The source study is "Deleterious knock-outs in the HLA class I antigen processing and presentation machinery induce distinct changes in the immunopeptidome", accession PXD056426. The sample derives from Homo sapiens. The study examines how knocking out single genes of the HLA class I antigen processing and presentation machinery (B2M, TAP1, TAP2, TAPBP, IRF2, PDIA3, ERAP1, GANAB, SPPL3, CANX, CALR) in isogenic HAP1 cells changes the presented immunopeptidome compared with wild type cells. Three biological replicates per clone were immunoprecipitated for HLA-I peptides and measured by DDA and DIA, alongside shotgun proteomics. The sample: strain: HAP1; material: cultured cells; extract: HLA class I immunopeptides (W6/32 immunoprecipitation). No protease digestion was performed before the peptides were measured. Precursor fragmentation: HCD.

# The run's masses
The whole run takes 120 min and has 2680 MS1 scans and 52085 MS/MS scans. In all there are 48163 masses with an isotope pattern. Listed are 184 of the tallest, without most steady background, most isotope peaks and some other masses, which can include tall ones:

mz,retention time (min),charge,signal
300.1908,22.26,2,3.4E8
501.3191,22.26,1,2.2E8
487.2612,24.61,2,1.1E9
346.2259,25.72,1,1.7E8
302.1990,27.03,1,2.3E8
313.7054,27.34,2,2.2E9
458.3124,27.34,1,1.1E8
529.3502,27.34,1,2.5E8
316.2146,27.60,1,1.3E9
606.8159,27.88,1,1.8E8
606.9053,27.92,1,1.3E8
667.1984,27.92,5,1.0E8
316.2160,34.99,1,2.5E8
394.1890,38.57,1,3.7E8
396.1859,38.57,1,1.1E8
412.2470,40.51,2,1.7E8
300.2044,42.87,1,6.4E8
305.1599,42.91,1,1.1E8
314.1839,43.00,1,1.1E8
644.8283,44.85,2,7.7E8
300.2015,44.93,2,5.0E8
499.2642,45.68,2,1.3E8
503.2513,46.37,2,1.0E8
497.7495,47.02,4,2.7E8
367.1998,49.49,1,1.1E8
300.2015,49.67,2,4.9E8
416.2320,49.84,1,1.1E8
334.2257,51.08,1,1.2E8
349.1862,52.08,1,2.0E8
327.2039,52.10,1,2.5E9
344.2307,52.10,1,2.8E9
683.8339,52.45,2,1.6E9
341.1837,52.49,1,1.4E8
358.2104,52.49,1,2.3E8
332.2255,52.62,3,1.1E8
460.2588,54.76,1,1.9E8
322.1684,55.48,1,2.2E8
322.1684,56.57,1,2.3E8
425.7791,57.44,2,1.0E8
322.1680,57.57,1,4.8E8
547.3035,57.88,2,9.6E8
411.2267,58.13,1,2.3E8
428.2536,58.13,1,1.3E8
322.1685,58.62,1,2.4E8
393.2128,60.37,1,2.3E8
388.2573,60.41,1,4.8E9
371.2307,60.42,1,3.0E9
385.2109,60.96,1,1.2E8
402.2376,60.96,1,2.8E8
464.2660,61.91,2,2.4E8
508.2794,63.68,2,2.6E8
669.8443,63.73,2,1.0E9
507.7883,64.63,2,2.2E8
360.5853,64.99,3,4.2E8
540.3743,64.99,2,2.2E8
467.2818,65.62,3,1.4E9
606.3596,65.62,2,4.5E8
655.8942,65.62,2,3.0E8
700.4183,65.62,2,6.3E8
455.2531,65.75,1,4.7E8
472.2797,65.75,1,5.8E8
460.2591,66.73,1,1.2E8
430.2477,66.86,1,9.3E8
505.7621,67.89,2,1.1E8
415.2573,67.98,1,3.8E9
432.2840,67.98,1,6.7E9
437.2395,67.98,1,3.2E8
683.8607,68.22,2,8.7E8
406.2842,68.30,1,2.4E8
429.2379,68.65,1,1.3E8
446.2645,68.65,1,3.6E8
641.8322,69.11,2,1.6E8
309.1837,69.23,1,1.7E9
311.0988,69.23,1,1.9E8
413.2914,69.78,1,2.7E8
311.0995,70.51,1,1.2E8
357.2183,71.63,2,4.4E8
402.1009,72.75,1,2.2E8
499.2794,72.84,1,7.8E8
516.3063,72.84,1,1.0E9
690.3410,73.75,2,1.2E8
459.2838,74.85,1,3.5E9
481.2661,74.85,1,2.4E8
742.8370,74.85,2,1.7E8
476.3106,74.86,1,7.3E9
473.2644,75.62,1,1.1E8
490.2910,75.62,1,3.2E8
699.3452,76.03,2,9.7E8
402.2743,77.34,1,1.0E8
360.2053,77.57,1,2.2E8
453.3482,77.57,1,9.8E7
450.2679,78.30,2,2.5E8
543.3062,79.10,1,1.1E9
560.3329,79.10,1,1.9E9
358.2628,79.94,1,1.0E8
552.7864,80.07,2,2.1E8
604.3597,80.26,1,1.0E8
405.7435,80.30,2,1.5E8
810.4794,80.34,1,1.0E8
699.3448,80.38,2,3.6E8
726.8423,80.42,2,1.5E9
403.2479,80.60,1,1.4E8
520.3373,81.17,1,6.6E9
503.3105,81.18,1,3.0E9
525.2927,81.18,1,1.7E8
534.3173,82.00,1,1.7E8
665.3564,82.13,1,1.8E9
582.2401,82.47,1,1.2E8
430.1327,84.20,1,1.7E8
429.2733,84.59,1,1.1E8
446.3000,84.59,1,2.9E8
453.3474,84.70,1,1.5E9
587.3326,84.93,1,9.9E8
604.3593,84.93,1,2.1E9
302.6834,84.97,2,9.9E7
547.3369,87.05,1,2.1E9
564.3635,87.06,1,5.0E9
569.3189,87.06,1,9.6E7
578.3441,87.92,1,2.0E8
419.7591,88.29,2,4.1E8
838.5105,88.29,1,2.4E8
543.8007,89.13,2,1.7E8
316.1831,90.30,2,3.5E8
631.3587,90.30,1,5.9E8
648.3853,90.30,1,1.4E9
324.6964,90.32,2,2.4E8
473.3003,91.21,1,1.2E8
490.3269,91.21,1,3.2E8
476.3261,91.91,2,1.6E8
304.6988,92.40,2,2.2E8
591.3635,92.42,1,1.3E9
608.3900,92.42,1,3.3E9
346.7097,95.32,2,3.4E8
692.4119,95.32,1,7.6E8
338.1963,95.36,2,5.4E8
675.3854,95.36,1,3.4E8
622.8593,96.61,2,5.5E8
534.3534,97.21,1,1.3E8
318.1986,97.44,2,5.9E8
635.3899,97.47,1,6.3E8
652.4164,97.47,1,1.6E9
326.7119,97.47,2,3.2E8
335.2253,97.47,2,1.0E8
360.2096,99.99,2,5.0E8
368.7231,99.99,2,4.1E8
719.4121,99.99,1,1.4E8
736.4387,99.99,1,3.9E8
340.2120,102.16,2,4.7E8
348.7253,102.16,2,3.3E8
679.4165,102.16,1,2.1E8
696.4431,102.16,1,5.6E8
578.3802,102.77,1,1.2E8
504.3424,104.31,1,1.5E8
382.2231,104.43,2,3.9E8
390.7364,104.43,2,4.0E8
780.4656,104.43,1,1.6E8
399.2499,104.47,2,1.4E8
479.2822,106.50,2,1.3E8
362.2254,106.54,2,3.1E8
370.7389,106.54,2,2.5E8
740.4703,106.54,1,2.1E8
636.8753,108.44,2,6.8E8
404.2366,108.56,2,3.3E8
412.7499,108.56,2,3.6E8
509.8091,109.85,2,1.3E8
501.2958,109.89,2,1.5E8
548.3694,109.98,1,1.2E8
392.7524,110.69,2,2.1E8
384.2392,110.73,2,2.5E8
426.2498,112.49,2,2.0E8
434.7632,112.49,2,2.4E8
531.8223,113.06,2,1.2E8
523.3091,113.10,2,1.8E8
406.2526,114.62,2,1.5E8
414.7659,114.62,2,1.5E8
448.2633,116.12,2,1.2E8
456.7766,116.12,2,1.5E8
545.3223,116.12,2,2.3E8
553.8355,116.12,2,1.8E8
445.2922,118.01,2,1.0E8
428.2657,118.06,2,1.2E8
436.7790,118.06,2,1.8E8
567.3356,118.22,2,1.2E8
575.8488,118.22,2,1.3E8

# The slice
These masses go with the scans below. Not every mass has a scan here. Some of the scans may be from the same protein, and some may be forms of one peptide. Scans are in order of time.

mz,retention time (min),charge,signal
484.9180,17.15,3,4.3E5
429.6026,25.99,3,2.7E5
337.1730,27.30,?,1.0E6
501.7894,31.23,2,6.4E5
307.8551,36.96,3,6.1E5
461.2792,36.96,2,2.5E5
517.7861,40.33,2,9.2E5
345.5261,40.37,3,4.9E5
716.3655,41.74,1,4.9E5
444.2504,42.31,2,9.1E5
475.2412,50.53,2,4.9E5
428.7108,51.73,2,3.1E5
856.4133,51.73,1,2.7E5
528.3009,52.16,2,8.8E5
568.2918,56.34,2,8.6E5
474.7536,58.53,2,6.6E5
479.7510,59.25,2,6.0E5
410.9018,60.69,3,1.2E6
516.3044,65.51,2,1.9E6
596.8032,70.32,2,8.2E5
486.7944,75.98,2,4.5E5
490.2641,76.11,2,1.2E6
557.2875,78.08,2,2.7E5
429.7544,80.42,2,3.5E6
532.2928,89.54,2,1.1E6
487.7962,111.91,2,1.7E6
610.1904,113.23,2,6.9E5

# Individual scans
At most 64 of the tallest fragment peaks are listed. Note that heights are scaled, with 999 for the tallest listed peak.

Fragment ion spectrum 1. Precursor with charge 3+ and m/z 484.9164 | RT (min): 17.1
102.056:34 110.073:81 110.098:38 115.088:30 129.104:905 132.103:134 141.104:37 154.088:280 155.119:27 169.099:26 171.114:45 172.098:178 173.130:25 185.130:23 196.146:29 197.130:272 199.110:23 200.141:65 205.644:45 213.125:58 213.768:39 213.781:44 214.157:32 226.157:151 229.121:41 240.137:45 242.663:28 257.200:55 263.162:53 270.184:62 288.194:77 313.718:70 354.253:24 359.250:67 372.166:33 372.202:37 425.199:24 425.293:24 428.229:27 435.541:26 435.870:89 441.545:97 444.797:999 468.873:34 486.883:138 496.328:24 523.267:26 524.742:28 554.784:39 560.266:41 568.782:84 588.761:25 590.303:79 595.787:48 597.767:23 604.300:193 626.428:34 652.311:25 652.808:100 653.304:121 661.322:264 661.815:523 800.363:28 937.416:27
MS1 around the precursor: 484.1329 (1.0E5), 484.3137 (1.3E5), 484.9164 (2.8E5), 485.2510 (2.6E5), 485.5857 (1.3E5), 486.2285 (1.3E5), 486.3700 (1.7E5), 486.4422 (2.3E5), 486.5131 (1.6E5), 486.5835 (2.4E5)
Proposed sequence: KEQHEQREAANL (prob. 0.90)
From: Golgi integral membrane protein 4 (GOLIM4, O00461)
Labelled peaks: 102.056 [imm E], 110.073 [imm H], 132.103 [y1], 229.121 [y2-NH3], 240.137 [b2-H2O], 523.267 [b4], 560.266 [b9-NH3++], 568.782 [b9++], 595.787 [b10-NH3++], 604.300 [b10++], 652.311 [b5], 652.808 [b11-NH3++], 653.304 [b11-NH3++ iso1], 661.322 [b11++]

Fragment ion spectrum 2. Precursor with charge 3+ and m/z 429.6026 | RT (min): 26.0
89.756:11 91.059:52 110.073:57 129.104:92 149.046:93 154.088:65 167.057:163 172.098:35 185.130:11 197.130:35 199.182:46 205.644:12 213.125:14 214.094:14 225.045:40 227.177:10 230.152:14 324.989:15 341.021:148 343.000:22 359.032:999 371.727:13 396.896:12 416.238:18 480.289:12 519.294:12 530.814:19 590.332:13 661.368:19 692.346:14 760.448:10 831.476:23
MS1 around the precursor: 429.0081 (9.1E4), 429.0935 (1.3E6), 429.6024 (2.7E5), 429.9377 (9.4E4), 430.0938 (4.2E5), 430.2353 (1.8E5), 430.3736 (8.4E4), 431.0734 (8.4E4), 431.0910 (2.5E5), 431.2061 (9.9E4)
Proposed sequence: LITKAVAASKER (prob. 0.90)
From: Histone H1.2 (H1-2, P16403) (or a close relative)
Labelled peaks: 199.182 [a2], 227.177 [b2], 416.238 [y8++], 480.289 [y9++], 519.294 [y4], 530.814 [y10++], 590.332 [y5], 661.368 [y6], 831.476 [y8]

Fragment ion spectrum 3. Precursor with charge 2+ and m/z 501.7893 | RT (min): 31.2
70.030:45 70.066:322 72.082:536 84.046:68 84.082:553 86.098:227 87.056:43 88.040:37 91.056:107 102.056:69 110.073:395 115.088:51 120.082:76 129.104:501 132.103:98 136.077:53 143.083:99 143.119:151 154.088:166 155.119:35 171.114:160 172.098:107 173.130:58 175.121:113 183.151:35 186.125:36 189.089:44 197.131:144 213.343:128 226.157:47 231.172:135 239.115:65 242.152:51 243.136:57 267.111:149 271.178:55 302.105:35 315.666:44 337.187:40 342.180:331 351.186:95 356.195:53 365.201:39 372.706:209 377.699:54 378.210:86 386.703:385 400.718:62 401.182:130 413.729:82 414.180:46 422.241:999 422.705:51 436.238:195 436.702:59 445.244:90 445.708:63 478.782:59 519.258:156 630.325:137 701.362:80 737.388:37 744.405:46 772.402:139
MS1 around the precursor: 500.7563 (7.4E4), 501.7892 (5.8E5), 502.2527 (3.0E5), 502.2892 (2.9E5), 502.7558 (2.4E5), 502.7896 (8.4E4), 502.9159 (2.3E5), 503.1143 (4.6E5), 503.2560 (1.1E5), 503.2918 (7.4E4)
Proposed sequence: REDTKAAVL (prob. 0.99)
From: ATP-dependent RNA helicase DDX54 (DDX54, Q8TDD1)
Labelled peaks: 72.082 [imm V], 84.046 [imm E-H2O], 84.082 [imm K-NH3], 86.098 [imm L/I], 88.040 [imm D], 102.056 [imm E], 132.103 [y1], 231.172 [y2], 242.152 [AAV internal], 271.178 [KAA internal], 315.666 [b5++], 342.180 [b6-H2O++], 351.186 [b6++], 377.699 [b7-H2O++], 386.703 [b7++], 401.182 [b3], 436.238 [b8++], 630.325 [b5], 701.362 [b6], 744.405 [a7], 772.402 [b7]

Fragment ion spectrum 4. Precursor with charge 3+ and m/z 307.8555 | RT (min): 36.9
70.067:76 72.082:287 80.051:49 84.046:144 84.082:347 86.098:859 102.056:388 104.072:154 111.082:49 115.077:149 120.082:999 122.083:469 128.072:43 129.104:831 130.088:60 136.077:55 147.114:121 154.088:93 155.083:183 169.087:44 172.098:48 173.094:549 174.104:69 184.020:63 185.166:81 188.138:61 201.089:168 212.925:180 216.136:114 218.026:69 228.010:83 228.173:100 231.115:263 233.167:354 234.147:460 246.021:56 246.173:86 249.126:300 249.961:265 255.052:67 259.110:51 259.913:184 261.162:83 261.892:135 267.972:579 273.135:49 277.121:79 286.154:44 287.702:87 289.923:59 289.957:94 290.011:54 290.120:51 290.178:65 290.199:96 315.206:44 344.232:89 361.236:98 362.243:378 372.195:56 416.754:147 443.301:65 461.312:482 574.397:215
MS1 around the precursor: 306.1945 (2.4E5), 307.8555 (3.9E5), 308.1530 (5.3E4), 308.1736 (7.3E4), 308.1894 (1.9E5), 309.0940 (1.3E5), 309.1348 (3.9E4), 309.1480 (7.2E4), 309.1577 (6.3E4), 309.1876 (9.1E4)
Proposed sequence: AEFLVKSK (prob. 0.99)
From: Lysine-specific histone demethylase 1A (KDM1A, O60341)
Labelled peaks: 72.082 [imm V], 84.046 [imm E-H2O], 84.082 [imm K-NH3], 86.098 [imm L/I], 102.056 [imm E], 120.082 [imm F], 129.104 [y1-H2O], 130.088 [y1-NH3], 147.114 [y1], 173.094 [a2], 201.089 [b2], 216.136 [y2-H2O], 228.173 [VK internal], 233.167 [FL-CO internal], 234.147 [y2], 249.126 [EF-CO internal], 259.110 [EF-H2O internal], 261.162 [FL internal], 277.121 [EF internal], 287.702 [y5++], 315.206 [VKS internal], 344.232 [y3-H2O], 361.236 [y6++], 362.243 [y3], 416.754 [y7-H2O++], 443.301 [y4-H2O], 461.312 [y4], 574.397 [y5]

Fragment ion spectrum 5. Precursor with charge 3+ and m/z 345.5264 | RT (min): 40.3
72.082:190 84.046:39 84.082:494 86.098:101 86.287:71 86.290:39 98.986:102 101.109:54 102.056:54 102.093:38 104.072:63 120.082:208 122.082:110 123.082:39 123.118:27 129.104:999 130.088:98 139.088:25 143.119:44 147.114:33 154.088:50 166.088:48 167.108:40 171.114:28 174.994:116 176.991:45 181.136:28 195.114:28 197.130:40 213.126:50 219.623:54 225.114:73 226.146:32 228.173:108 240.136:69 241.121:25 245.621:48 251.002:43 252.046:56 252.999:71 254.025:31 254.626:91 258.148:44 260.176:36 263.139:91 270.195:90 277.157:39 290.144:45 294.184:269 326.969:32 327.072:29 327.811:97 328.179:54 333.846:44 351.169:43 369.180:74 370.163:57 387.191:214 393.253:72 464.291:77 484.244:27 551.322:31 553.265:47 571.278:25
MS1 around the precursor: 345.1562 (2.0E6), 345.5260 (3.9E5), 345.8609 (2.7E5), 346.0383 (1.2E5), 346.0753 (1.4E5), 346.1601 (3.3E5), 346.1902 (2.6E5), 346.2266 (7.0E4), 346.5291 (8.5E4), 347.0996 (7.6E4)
Proposed sequence: KEEPSAVKF (prob. 0.99)
From: Proliferation marker protein Ki-67 (MKI67, P46013)
Labelled peaks: 72.082 [imm V], 84.046 [imm E-H2O], 84.082 [imm K-NH3], 101.109 [a1], 102.056 [imm E], 120.082 [imm F], 166.088 [y1], 197.130 [y3++], 240.136 [b2-H2O], 241.121 [b2-NH3], 258.148 [b2], 277.157 [y2-NH3], 294.184 [y2], 369.180 [b3-H2O], 370.163 [b3-NH3], 387.191 [b3], 393.253 [y3], 464.291 [y4], 484.244 [b4], 551.322 [y5], 553.265 [b5-H2O], 571.278 [b5]

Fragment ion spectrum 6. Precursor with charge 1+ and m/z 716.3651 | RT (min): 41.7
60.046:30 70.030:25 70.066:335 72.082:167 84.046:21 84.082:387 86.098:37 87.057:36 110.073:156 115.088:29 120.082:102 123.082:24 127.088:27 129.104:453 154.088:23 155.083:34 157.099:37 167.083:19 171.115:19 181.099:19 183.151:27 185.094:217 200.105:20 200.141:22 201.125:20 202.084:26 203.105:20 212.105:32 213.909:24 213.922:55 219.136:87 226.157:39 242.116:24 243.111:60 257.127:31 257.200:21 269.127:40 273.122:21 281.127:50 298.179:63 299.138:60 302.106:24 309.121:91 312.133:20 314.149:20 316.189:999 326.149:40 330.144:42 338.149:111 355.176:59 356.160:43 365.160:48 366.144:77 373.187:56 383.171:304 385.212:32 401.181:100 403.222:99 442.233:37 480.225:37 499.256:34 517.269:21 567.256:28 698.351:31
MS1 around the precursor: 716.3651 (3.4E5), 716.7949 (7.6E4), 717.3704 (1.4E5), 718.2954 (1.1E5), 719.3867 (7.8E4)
Proposed sequence: AGAGGSPSL (prob. 0.99)
From: MAP7 domain-containing protein 3 (MAP7D3, Q8IWC1)
Labelled peaks: 60.046 [imm S], 70.066 [imm P], 86.098 [imm L/I], 157.099 [SP-CO internal], 167.083 [SP-H2O internal], 185.094 [SP internal], 200.105 [b3], 201.125 [y2-H2O], 202.084 [GGS internal], 219.136 [y2], 242.116 [GSP internal], 243.111 [GAGG internal], 257.127 [b4], 273.122 [AGGS internal], 298.179 [y3-H2O], 299.138 [GGSP internal], 314.149 [b5], 316.189 [y3], 373.187 [a6], 383.171 [b6-H2O], 385.212 [y4-H2O], 401.181 [b6], 403.222 [y4], 442.233 [y5-H2O], 480.225 [b7-H2O], 499.256 [y6-H2O], 517.269 [y6], 567.256 [b8-H2O], 698.351 [parent-H2O]

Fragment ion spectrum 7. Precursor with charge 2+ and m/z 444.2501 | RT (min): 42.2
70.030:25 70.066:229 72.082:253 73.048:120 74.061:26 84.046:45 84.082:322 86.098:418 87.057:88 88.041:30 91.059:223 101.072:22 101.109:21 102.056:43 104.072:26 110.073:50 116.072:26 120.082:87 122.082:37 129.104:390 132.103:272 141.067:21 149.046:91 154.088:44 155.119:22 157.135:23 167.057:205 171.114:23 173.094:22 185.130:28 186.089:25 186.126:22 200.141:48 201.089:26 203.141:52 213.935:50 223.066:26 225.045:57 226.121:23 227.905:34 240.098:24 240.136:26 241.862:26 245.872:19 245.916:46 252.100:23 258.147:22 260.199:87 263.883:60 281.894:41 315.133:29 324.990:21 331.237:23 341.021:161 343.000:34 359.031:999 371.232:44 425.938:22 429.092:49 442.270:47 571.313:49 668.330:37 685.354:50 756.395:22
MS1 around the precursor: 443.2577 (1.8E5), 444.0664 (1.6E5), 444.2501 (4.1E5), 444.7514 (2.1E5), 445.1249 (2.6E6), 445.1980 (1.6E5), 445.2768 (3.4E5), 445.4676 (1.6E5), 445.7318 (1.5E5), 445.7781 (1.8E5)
Proposed sequence: KEIAENAL (prob. 0.85); KEIAQDAL (prob. 0.05)
From: Heterogeneous nuclear ribonucleoprotein H3 (HNRNPH3, P31942)
Labelled peaks (top candidate): 84.046 [imm E-H2O], 84.082 [imm K-NH3], 86.098 [imm L/I], 87.057 [imm N], 101.109 [a1], 102.056 [imm E], 132.103 [y1], 185.130 [y2-H2O], 203.141 [y2], 240.136 [b2-H2O], 258.147 [b2], 371.232 [b3], 442.270 [b4], 571.313 [b5], 668.330 [b6-NH3], 685.354 [b6], 756.395 [b7]

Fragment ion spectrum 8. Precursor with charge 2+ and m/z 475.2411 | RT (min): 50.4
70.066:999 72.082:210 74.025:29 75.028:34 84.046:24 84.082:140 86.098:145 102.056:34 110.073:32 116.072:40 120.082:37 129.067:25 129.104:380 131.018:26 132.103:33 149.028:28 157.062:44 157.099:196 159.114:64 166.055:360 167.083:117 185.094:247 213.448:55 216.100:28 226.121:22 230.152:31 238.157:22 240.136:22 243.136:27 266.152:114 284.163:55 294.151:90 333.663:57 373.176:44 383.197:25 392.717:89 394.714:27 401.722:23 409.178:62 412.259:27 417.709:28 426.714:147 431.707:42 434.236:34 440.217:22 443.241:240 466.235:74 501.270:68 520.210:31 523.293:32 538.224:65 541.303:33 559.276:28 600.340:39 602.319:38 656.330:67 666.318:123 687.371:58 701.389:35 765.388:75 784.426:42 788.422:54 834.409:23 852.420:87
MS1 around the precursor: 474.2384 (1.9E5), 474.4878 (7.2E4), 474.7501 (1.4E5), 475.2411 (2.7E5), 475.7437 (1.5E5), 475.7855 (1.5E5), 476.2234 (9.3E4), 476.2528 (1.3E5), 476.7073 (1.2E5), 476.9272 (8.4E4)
Proposed sequence: PSVKEDKM[Oxidation] (prob. 0.99)
From: Exostosin-like 2 (EXTL2, Q9UBQ6)
Labelled peaks: 70.066 [imm P], 72.082 [imm V], 84.046 [imm E-H2O], 84.082 [imm K-NH3], 102.056 [imm E], 157.099 [a2], 166.055 [y1], 167.083 [b2-H2O], 185.094 [b2], 230.152 [y2-CH4SO], 266.152 [b3-H2O], 284.163 [b3], 294.151 [y2], 333.663 [y5++], 373.176 [KED internal], 383.197 [y6++], 392.717 [b7++], 394.714 [y7-CH4SO++], 409.178 [y3], 412.259 [b4], 417.709 [y7-H2O++], 426.714 [y7++], 443.241 [parent-CH4SO++], 466.235 [parent-H2O++], 501.270 [KEDK internal], 520.210 [y4-H2O], 523.293 [b5-H2O], 538.224 [y4], 541.303 [b5], 602.319 [y5-CH4SO], 656.330 [b6], 666.318 [y5], 701.389 [y6-CH4SO], 765.388 [y6], 784.426 [b7], 788.422 [y7-CH4SO], 834.409 [y7-H2O], 852.420 [y7]

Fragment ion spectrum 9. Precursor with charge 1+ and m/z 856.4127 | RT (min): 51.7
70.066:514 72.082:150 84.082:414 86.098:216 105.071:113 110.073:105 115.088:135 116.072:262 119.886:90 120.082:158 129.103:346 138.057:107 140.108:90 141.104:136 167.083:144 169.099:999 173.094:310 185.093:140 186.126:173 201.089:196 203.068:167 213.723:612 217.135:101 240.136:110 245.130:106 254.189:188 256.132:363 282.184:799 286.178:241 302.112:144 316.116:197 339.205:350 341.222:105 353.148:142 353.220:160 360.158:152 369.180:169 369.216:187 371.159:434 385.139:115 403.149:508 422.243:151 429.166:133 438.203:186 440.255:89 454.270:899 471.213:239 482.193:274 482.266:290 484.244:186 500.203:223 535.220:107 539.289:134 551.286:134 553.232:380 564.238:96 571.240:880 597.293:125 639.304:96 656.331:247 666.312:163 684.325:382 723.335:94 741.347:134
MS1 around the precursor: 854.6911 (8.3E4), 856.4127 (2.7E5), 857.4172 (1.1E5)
Proposed sequence: AEDSPAIGP (prob. 0.99)
From: Membrane-bound transcription factor site-2 protease (MBTPS2, O43462)
Labelled peaks: 70.066 [imm P], 86.098 [imm L/I], 116.072 [y1], 173.094 [y2], 201.089 [b2], 256.132 [SPA internal], 282.184 [PAI internal], 286.178 [y3], 316.116 [b3], 339.205 [y4-H2O], 369.216 [SPAI internal], 371.159 [DSPA internal], 385.139 [b4-H2O], 403.149 [b4], 429.166 [EDSP internal], 454.270 [y5], 482.193 [b5-H2O], 500.203 [b5], 553.232 [b6-H2O], 571.240 [b6], 656.331 [y7], 666.312 [b7-H2O], 684.325 [b7], 723.335 [b8-H2O], 741.347 [b8]

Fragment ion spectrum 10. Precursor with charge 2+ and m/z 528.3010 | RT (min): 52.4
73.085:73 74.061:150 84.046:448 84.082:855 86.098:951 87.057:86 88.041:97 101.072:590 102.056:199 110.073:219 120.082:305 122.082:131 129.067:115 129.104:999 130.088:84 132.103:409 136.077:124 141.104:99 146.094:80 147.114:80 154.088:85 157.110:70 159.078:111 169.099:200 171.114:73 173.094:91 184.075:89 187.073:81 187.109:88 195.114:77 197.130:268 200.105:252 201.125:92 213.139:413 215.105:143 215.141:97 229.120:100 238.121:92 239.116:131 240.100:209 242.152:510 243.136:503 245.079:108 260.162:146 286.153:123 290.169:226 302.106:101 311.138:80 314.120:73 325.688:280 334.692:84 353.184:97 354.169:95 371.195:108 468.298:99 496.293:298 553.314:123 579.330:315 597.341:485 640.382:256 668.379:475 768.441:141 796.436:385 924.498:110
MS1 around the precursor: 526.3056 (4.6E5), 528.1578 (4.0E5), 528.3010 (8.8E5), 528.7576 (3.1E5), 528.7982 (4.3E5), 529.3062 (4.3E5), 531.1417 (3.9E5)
Proposed sequence: REPLTAQQL (prob. 0.99)
From: Coiled-coil and C2 domain-containing protein 1A (CC2D1A, Q6P1N0)
Labelled peaks: 74.061 [imm T], 84.046 [imm E-H2O], 86.098 [imm L/I], 101.072 [imm Q], 102.056 [imm E], 132.103 [y1], 242.152 [y2-H2O], 243.136 [y2-NH3], 260.162 [y2], 286.153 [b2], 290.169 [b5-H2O++], 325.688 [b6-H2O++], 334.692 [b6++], 371.195 [y3-NH3], 468.298 [a4], 496.293 [b4], 579.330 [b5-H2O], 597.341 [b5], 640.382 [a6], 668.379 [b6], 768.441 [a7], 796.436 [b7], 924.498 [b8]

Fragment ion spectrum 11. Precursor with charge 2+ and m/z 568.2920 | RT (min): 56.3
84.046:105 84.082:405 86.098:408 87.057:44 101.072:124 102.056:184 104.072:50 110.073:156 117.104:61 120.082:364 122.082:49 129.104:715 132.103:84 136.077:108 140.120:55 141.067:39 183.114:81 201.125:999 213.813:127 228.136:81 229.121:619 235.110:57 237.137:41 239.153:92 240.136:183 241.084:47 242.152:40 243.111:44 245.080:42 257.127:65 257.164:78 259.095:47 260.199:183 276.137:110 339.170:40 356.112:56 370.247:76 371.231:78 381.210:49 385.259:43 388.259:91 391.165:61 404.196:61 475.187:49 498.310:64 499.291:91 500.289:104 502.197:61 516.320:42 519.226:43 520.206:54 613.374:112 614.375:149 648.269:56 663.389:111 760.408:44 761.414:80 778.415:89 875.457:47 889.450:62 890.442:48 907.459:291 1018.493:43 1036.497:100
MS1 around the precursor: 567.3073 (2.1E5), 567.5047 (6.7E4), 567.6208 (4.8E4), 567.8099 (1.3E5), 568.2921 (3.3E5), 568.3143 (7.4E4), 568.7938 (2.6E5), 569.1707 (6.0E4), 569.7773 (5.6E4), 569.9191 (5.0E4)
Proposed sequence: VEEDFQQKL (prob. 0.99)
From: Histone-lysine N-methyltransferase MECOM (MECOM, Q03112)
Labelled peaks: 84.046 [imm E-H2O], 84.082 [imm K-NH3], 86.098 [imm L/I], 101.072 [imm Q], 102.056 [imm E], 120.082 [imm F], 132.103 [y1], 201.125 [a2], 229.121 [b2], 241.084 [EE-H2O internal], 245.080 [ED internal], 257.127 [QQ internal], 257.164 [QK internal], 259.095 [EE internal], 260.199 [y2], 276.137 [FQ internal], 370.247 [y3-H2O], 371.231 [y3-NH3], 388.259 [y3], 391.165 [DFQ internal], 404.196 [FQQ internal], 498.310 [y4-H2O], 499.291 [y4-NH3], 516.320 [y4], 519.226 [DFQQ internal], 520.206 [EDFQ internal], 663.389 [y5], 760.408 [y6-H2O], 778.415 [y6], 889.450 [y7-H2O], 890.442 [y7-NH3], 907.459 [y7], 1018.493 [y8-H2O], 1036.497 [y8]

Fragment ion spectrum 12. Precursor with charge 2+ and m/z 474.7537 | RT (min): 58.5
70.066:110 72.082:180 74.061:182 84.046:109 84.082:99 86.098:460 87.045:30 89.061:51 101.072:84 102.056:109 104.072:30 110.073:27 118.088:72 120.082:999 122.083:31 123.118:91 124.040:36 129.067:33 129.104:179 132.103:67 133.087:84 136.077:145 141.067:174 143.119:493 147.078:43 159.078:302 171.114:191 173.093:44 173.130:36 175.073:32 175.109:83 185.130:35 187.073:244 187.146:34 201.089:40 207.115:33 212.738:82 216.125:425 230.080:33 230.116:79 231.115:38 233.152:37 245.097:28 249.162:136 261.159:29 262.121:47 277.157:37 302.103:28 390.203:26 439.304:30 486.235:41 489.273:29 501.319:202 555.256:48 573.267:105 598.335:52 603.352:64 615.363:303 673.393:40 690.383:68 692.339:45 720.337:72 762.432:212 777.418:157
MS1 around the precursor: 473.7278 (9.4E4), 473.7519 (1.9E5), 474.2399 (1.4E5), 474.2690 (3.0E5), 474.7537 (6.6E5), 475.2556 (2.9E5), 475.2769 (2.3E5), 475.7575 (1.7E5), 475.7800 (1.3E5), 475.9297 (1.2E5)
Proposed sequence: GEFNGRIGV (prob. 0.90)
From: F-BAR and double SH3 domains protein 2 (FCHSD2, O94868)
Labelled peaks: 72.082 [imm V], 84.046 [imm E-H2O], 86.098 [imm L/I], 102.056 [imm E], 118.088 [y1], 120.082 [imm F], 143.119 [IG-CO internal], 159.078 [a2], 171.114 [IG internal], 175.109 [y2], 187.073 [b2], 262.121 [FN internal], 501.319 [y5], 598.335 [y6-NH3], 615.363 [y6], 762.432 [y7]

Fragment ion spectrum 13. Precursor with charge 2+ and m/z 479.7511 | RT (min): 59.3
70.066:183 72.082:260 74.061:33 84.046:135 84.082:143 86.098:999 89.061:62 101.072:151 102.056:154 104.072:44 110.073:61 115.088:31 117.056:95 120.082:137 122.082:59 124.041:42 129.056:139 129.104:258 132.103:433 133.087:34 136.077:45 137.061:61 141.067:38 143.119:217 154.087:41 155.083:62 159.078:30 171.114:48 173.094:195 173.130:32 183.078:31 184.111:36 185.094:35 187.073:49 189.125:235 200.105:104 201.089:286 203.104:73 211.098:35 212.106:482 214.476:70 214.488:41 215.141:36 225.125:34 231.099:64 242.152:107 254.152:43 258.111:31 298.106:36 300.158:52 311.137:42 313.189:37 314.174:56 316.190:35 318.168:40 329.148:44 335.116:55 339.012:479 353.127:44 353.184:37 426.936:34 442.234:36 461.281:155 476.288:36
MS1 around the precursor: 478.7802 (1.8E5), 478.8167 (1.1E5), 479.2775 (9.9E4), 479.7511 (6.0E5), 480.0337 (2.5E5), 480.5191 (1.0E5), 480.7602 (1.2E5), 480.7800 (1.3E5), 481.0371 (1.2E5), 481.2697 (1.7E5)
Proposed sequence: AELQAQEGL (prob. 0.99)
From: DNA helicase MCM8 (MCM8, Q9UJA3)
Labelled peaks: 84.046 [imm E-H2O], 86.098 [imm L/I], 101.072 [imm Q], 102.056 [imm E], 132.103 [y1], 171.114 [y2-H2O], 173.094 [a2], 183.078 [b2-H2O], 189.125 [y2], 201.089 [b2], 300.158 [y3-H2O], 311.137 [AQE-H2O internal], 313.189 [LQA internal], 314.174 [b3], 318.168 [y3], 329.148 [AQE internal], 442.234 [b4]

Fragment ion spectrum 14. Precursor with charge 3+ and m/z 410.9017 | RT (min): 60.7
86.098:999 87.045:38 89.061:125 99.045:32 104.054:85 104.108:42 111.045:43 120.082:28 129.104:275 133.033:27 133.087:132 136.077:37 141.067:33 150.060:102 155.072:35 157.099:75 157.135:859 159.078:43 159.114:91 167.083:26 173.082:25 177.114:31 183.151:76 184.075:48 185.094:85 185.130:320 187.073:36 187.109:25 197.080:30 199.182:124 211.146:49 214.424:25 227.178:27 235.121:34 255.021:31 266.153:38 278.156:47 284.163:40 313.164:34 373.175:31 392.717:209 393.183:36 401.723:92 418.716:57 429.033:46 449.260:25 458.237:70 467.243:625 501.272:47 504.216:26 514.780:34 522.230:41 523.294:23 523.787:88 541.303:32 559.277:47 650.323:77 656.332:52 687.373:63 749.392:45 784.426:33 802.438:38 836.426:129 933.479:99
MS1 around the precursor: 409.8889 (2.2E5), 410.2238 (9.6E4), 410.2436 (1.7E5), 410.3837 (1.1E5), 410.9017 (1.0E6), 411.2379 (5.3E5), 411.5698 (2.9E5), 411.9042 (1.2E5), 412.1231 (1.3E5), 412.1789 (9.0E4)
Proposed sequence: ALLPSVKEDKM (prob. 0.99)
From: Exostosin-like 2 (EXTL2, Q9UBQ6)
Labelled peaks: 86.098 [imm L/I], 104.054 [imm M], 150.060 [y1], 157.099 [PS-CO internal], 157.135 [a2], 159.114 [SV-CO internal], 167.083 [PS-H2O internal], 183.151 [LP-CO internal], 185.094 [PS internal], 185.130 [b2], 187.109 [SV internal], 199.182 [LL-CO internal], 211.146 [LP internal], 227.178 [LL internal], 266.153 [PSV-H2O internal], 278.156 [y2], 284.163 [PSV internal], 373.175 [KED internal], 393.183 [y3], 418.716 [y7++], 458.237 [y8-H2O++], 467.243 [y8++], 501.272 [KEDK internal], 504.216 [y4-H2O], 514.780 [y9-H2O++], 522.230 [y4], 523.787 [y9++], 541.303 [PSVKE internal], 650.323 [y5], 656.332 [PSVKED internal], 749.392 [y6], 836.426 [y7], 933.479 [y8]

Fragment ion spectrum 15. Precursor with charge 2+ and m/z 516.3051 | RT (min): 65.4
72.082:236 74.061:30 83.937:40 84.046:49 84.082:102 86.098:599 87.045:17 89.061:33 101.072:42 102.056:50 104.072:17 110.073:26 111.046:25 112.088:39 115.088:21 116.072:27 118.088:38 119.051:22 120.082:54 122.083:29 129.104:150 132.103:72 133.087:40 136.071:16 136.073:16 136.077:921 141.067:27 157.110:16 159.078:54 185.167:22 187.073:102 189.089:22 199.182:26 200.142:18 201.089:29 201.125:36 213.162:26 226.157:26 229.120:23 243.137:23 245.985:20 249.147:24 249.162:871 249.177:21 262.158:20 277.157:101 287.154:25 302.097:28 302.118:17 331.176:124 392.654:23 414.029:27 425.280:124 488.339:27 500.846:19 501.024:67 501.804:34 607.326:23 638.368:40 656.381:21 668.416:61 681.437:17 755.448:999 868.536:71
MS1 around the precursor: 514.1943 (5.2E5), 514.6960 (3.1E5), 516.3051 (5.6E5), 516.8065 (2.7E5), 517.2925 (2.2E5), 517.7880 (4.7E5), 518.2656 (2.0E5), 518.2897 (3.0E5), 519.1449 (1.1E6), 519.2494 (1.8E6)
Proposed sequence: YISSRPPLV (prob. 0.98)
From: Transmembrane protein 248 (TMEM248, Q9NWD8)
Labelled peaks: 72.082 [imm V], 86.098 [imm L/I], 112.088 [imm R-NH3], 118.088 [y1], 136.077 [imm Y], 201.125 [IS internal], 213.162 [y2-H2O], 249.162 [a2], 277.157 [b2], 331.176 [SSR internal], 425.280 [y4], 607.326 [b5], 668.416 [y6], 755.448 [y7], 868.536 [y8]

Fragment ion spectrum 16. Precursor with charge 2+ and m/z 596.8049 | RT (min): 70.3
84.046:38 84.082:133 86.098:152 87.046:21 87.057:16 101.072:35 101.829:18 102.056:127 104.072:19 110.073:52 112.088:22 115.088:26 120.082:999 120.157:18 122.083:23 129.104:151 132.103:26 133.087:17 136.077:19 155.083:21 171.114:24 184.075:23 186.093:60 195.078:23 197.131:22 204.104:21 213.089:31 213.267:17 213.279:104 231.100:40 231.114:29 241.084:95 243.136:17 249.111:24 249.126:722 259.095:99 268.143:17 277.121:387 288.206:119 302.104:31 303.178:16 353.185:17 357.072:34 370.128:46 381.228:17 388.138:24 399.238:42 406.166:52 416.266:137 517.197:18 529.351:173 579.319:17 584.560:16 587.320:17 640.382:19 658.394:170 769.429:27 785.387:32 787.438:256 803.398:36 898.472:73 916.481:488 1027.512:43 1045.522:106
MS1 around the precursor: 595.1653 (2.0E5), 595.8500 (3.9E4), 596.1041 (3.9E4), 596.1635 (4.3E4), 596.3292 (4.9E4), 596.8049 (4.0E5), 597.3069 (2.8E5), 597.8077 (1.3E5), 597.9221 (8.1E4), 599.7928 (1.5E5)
Proposed sequence: FEEEELQRL (prob. 0.99)
From: ATP-dependent RNA helicase DDX54 (DDX54, Q8TDD1)
Labelled peaks: 84.046 [imm E-H2O], 86.098 [imm L/I], 101.072 [imm Q], 102.056 [imm E], 112.088 [imm R-NH3], 120.082 [imm F], 132.103 [y1], 231.100 [EE-CO internal], 241.084 [EE-H2O internal], 243.136 [EL internal], 249.126 [a2], 259.095 [EE internal], 277.121 [b2], 288.206 [y2], 370.128 [EEE-H2O internal], 388.138 [EEE internal], 399.238 [y3-NH3], 406.166 [b3], 416.266 [y3], 517.197 [b4-H2O], 529.351 [y4], 640.382 [y5-H2O], 658.394 [y5], 769.429 [y6-H2O], 787.438 [y6], 898.472 [y7-H2O], 916.481 [y7], 1027.512 [y8-H2O], 1045.522 [y8]

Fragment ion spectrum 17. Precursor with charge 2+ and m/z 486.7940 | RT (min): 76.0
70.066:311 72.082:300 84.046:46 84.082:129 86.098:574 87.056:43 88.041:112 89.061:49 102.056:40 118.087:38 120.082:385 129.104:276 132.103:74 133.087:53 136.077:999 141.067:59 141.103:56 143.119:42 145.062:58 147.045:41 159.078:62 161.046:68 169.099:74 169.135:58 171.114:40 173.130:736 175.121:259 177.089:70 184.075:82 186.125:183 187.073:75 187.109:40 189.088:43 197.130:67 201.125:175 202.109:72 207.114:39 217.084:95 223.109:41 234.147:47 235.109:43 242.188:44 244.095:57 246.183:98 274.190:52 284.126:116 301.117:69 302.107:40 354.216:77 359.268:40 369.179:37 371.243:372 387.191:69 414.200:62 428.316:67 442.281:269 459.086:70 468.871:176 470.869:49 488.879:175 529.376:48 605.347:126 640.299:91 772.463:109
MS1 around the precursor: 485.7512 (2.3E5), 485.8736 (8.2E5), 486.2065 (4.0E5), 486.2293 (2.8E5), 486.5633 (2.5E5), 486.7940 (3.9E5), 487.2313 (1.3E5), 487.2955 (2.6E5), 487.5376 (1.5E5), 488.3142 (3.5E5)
Proposed sequence: SINEGLLKV (prob. 0.99)
From: Ribosome-releasing factor 2, mitochondrial (GFM2, Q969S9)
Labelled peaks: 72.082 [imm V], 84.046 [imm E-H2O], 84.082 [imm K-NH3], 86.098 [imm L/I], 87.056 [imm N], 102.056 [imm E], 118.087 [y1], 173.130 [a2], 201.125 [b2], 246.183 [y2], 301.117 [NEG internal], 359.268 [y3], 414.200 [INEG internal], 529.376 [y5], 772.463 [y7]

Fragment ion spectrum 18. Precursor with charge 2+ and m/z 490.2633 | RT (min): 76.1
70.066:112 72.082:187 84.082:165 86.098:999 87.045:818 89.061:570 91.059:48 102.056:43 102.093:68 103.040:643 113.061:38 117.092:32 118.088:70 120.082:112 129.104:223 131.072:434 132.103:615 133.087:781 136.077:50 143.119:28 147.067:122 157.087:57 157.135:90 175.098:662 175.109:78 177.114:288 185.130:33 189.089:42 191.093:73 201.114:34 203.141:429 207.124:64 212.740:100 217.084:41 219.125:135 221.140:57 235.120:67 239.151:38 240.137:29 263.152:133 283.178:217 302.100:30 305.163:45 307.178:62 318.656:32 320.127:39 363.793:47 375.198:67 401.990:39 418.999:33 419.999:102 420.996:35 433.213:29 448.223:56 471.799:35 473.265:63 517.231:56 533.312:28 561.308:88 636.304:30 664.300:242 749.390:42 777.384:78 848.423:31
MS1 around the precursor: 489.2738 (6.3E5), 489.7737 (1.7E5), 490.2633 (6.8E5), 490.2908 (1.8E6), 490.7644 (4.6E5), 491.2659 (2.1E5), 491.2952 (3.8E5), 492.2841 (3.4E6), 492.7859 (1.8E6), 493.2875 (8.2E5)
Proposed sequence: SEKGDFIAL (prob. 0.98)
From: Hexokinase-1 (HK1, P19367)
Labelled peaks: 84.082 [imm K-NH3], 86.098 [imm L/I], 102.056 [imm E], 120.082 [imm F], 132.103 [y1], 185.130 [y2-H2O], 189.089 [a2], 203.141 [y2], 217.084 [b2], 320.127 [GDF internal], 433.213 [GDFI internal], 448.223 [KGDF internal], 517.231 [b5], 636.304 [a6], 664.300 [b6], 749.390 [a7], 777.384 [b7], 848.423 [b8]

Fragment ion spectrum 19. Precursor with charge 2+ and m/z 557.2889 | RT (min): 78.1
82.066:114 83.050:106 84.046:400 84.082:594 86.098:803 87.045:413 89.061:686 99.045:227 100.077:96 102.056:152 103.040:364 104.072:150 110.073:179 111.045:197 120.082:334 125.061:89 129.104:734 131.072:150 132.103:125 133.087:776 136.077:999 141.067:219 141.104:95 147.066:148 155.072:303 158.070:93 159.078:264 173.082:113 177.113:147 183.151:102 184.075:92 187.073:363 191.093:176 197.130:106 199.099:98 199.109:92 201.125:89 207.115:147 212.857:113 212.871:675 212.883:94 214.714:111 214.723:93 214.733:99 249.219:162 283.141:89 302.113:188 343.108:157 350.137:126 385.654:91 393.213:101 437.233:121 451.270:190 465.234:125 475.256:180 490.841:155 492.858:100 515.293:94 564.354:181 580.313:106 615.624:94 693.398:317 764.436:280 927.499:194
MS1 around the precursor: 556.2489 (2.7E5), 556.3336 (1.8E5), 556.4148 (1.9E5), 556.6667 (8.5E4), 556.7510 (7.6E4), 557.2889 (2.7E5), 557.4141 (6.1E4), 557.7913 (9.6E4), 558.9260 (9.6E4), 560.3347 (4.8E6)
Proposed sequence: GEYAELYRL (prob. 0.99)
From: Homeobox protein SIX5 (SIX5, Q8N196)
Labelled peaks: 84.046 [imm E-H2O], 86.098 [imm L/I], 102.056 [imm E], 132.103 [y1], 136.077 [imm Y], 159.078 [a2], 187.073 [b2], 350.137 [b3], 451.270 [y3], 564.354 [y4], 693.398 [y5], 764.436 [y6], 927.499 [y7]

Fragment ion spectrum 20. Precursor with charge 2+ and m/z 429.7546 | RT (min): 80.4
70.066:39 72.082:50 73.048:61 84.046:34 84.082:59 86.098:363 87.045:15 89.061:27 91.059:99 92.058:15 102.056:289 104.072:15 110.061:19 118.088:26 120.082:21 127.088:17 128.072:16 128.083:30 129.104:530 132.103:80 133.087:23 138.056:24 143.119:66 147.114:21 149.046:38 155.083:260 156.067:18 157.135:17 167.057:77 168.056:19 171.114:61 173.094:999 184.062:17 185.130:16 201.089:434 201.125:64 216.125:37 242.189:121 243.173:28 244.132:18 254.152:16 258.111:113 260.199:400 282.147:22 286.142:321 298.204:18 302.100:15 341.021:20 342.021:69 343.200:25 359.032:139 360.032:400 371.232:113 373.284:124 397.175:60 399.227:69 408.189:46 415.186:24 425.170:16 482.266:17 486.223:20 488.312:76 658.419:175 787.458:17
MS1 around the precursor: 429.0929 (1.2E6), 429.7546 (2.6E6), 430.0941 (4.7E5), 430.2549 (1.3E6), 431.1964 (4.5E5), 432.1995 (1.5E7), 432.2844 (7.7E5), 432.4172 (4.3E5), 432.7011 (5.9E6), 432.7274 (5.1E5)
Proposed sequence: AEGLDIKL (prob. 0.99)
From: Lysine-specific histone demethylase 1A (KDM1A, O60341)
Labelled peaks: 84.046 [imm E-H2O], 84.082 [imm K-NH3], 86.098 [imm L/I], 102.056 [imm E], 132.103 [y1], 143.119 [GL-CO internal], 171.114 [GL internal], 173.094 [a2], 201.089 [b2], 242.189 [y2-H2O], 243.173 [y2-NH3], 258.111 [b3], 260.199 [y2], 286.142 [GLD internal], 373.284 [y3], 399.227 [GLDI internal], 415.186 [EGLD internal], 486.223 [b5], 488.312 [y4], 658.419 [y6], 787.458 [y7]

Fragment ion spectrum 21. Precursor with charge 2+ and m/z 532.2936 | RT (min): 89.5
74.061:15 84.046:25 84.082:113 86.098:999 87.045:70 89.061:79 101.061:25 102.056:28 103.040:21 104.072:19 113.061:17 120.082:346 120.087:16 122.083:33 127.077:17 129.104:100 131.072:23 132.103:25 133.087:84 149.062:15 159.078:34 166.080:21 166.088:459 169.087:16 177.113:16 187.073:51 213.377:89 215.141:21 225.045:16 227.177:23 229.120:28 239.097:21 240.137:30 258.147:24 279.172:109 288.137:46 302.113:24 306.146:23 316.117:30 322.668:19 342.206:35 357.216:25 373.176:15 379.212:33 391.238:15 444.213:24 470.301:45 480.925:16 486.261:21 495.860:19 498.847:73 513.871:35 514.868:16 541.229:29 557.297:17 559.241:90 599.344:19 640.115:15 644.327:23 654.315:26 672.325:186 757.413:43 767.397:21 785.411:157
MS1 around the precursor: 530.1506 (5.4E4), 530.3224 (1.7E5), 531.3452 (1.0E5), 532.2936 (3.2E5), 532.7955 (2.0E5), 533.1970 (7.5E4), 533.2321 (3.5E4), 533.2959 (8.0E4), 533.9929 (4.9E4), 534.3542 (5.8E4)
Proposed sequence: GEEKDIIIF (prob. 0.99)
From: Proliferation marker protein Ki-67 (MKI67, P46013)
Labelled peaks: 84.046 [imm E-H2O], 84.082 [imm K-NH3], 86.098 [imm L/I], 102.056 [imm E], 120.082 [imm F], 159.078 [a2], 166.088 [y1], 187.073 [b2], 227.177 [II internal], 229.120 [DI internal], 240.137 [EK-H2O internal], 258.147 [EK internal], 279.172 [y2], 316.117 [b3], 342.206 [DII internal], 357.216 [KDI internal], 373.176 [EKD internal], 444.213 [b4], 470.301 [KDII internal], 486.261 [EKDI internal], 541.229 [b5-H2O], 559.241 [b5], 644.327 [a6], 654.315 [b6-H2O], 672.325 [b6], 757.413 [a7], 767.397 [b7-H2O], 785.411 [b7]

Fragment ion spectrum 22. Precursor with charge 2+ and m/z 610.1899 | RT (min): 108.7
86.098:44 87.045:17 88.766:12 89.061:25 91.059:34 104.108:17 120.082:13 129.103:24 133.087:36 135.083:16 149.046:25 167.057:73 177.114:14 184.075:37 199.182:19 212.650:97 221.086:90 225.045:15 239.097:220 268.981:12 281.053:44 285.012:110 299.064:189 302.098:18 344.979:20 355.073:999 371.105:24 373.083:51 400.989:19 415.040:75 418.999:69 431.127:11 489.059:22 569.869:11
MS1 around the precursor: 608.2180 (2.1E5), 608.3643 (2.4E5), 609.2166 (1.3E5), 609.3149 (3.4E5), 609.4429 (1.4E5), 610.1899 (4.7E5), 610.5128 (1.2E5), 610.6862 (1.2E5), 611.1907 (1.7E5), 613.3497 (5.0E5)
Proposed sequence: not identified

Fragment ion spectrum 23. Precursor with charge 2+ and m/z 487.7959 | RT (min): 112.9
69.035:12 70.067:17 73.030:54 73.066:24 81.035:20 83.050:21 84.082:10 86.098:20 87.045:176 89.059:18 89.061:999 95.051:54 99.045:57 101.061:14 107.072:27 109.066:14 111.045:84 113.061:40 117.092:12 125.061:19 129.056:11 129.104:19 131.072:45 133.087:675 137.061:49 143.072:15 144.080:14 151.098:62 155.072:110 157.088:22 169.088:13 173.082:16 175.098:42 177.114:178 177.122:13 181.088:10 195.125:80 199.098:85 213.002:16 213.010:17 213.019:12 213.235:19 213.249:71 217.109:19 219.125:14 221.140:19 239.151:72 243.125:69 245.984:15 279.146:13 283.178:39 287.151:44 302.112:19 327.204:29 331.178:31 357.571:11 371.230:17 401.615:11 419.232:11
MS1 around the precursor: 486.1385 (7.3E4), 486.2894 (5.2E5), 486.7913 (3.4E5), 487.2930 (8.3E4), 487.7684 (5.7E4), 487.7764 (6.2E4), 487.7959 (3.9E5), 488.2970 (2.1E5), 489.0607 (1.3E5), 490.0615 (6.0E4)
Proposed sequence: no confident match

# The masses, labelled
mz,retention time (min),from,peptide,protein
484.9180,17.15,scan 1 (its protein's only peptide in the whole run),KEQHEQREAANL,GOLIM4 (rests on one peptide)
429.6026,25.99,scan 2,LITKAVAASKER,H1-2 (or a close relative)
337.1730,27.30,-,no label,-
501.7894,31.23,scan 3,REDTKAAVL,DDX54
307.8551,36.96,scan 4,AEFLVKSK,KDM1A
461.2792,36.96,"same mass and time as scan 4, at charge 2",AEFLVKSK,KDM1A
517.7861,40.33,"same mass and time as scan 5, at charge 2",KEEPSAVKF,MKI67
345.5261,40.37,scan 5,KEEPSAVKF,MKI67
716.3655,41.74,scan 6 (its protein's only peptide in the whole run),AGAGGSPSL,MAP7D3 (rests on one peptide)
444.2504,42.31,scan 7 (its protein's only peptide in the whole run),KEIAENAL,HNRNPH3 (rests on one peptide)
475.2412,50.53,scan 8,PSVKEDKM[Oxidation],EXTL2
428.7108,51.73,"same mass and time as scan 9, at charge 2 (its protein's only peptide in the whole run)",AEDSPAIGP,MBTPS2 (rests on one peptide)
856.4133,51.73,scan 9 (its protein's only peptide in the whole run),AEDSPAIGP,MBTPS2 (rests on one peptide)
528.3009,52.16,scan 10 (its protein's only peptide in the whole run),REPLTAQQL,CC2D1A (rests on one peptide)
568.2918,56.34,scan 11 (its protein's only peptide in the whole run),VEEDFQQKL,MECOM (rests on one peptide)
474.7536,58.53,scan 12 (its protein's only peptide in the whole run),GEFNGRIGV,FCHSD2 (rests on one peptide)
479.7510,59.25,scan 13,AELQAQEGL,MCM8
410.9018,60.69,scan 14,ALLPSVKEDKM,EXTL2
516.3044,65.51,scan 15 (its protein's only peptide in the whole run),YISSRPPLV,TMEM248 (rests on one peptide)
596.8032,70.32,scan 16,FEEEELQRL,DDX54
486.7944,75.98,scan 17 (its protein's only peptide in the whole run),SINEGLLKV,GFM2 (rests on one peptide)
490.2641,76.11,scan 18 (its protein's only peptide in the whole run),SEKGDFIAL,HK1 (rests on one peptide)
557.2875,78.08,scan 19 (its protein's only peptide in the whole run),GEYAELYRL,SIX5 (rests on one peptide)
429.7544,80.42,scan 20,AEGLDIKL,KDM1A
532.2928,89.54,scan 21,GEEKDIIIF,MKI67
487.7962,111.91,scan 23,no label,-
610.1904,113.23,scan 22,no label,-

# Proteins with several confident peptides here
- Scans 3 and 16: 2 peptides of ATP-dependent RNA helicase DDX54 (DDX54, Q8TDD1). These scans cover residues 319-327 and 552-560 of its 881 residues.
- Scans 4 and 20: 2 peptides of Lysine-specific histone demethylase 1A (KDM1A, O60341). These scans cover residues 476-483 and 579-586 of its 852 residues.
- Scans 5 and 21: 2 peptides of Proliferation marker protein Ki-67 (MKI67, P46013). These scans cover residues 1304-1312 and 2734-2742 of its 3256 residues.
- Scans 8 and 14: 2 peptides of Exostosin-like 2 (EXTL2, Q9UBQ6). These scans cover residues 38-48 of its 330 residues.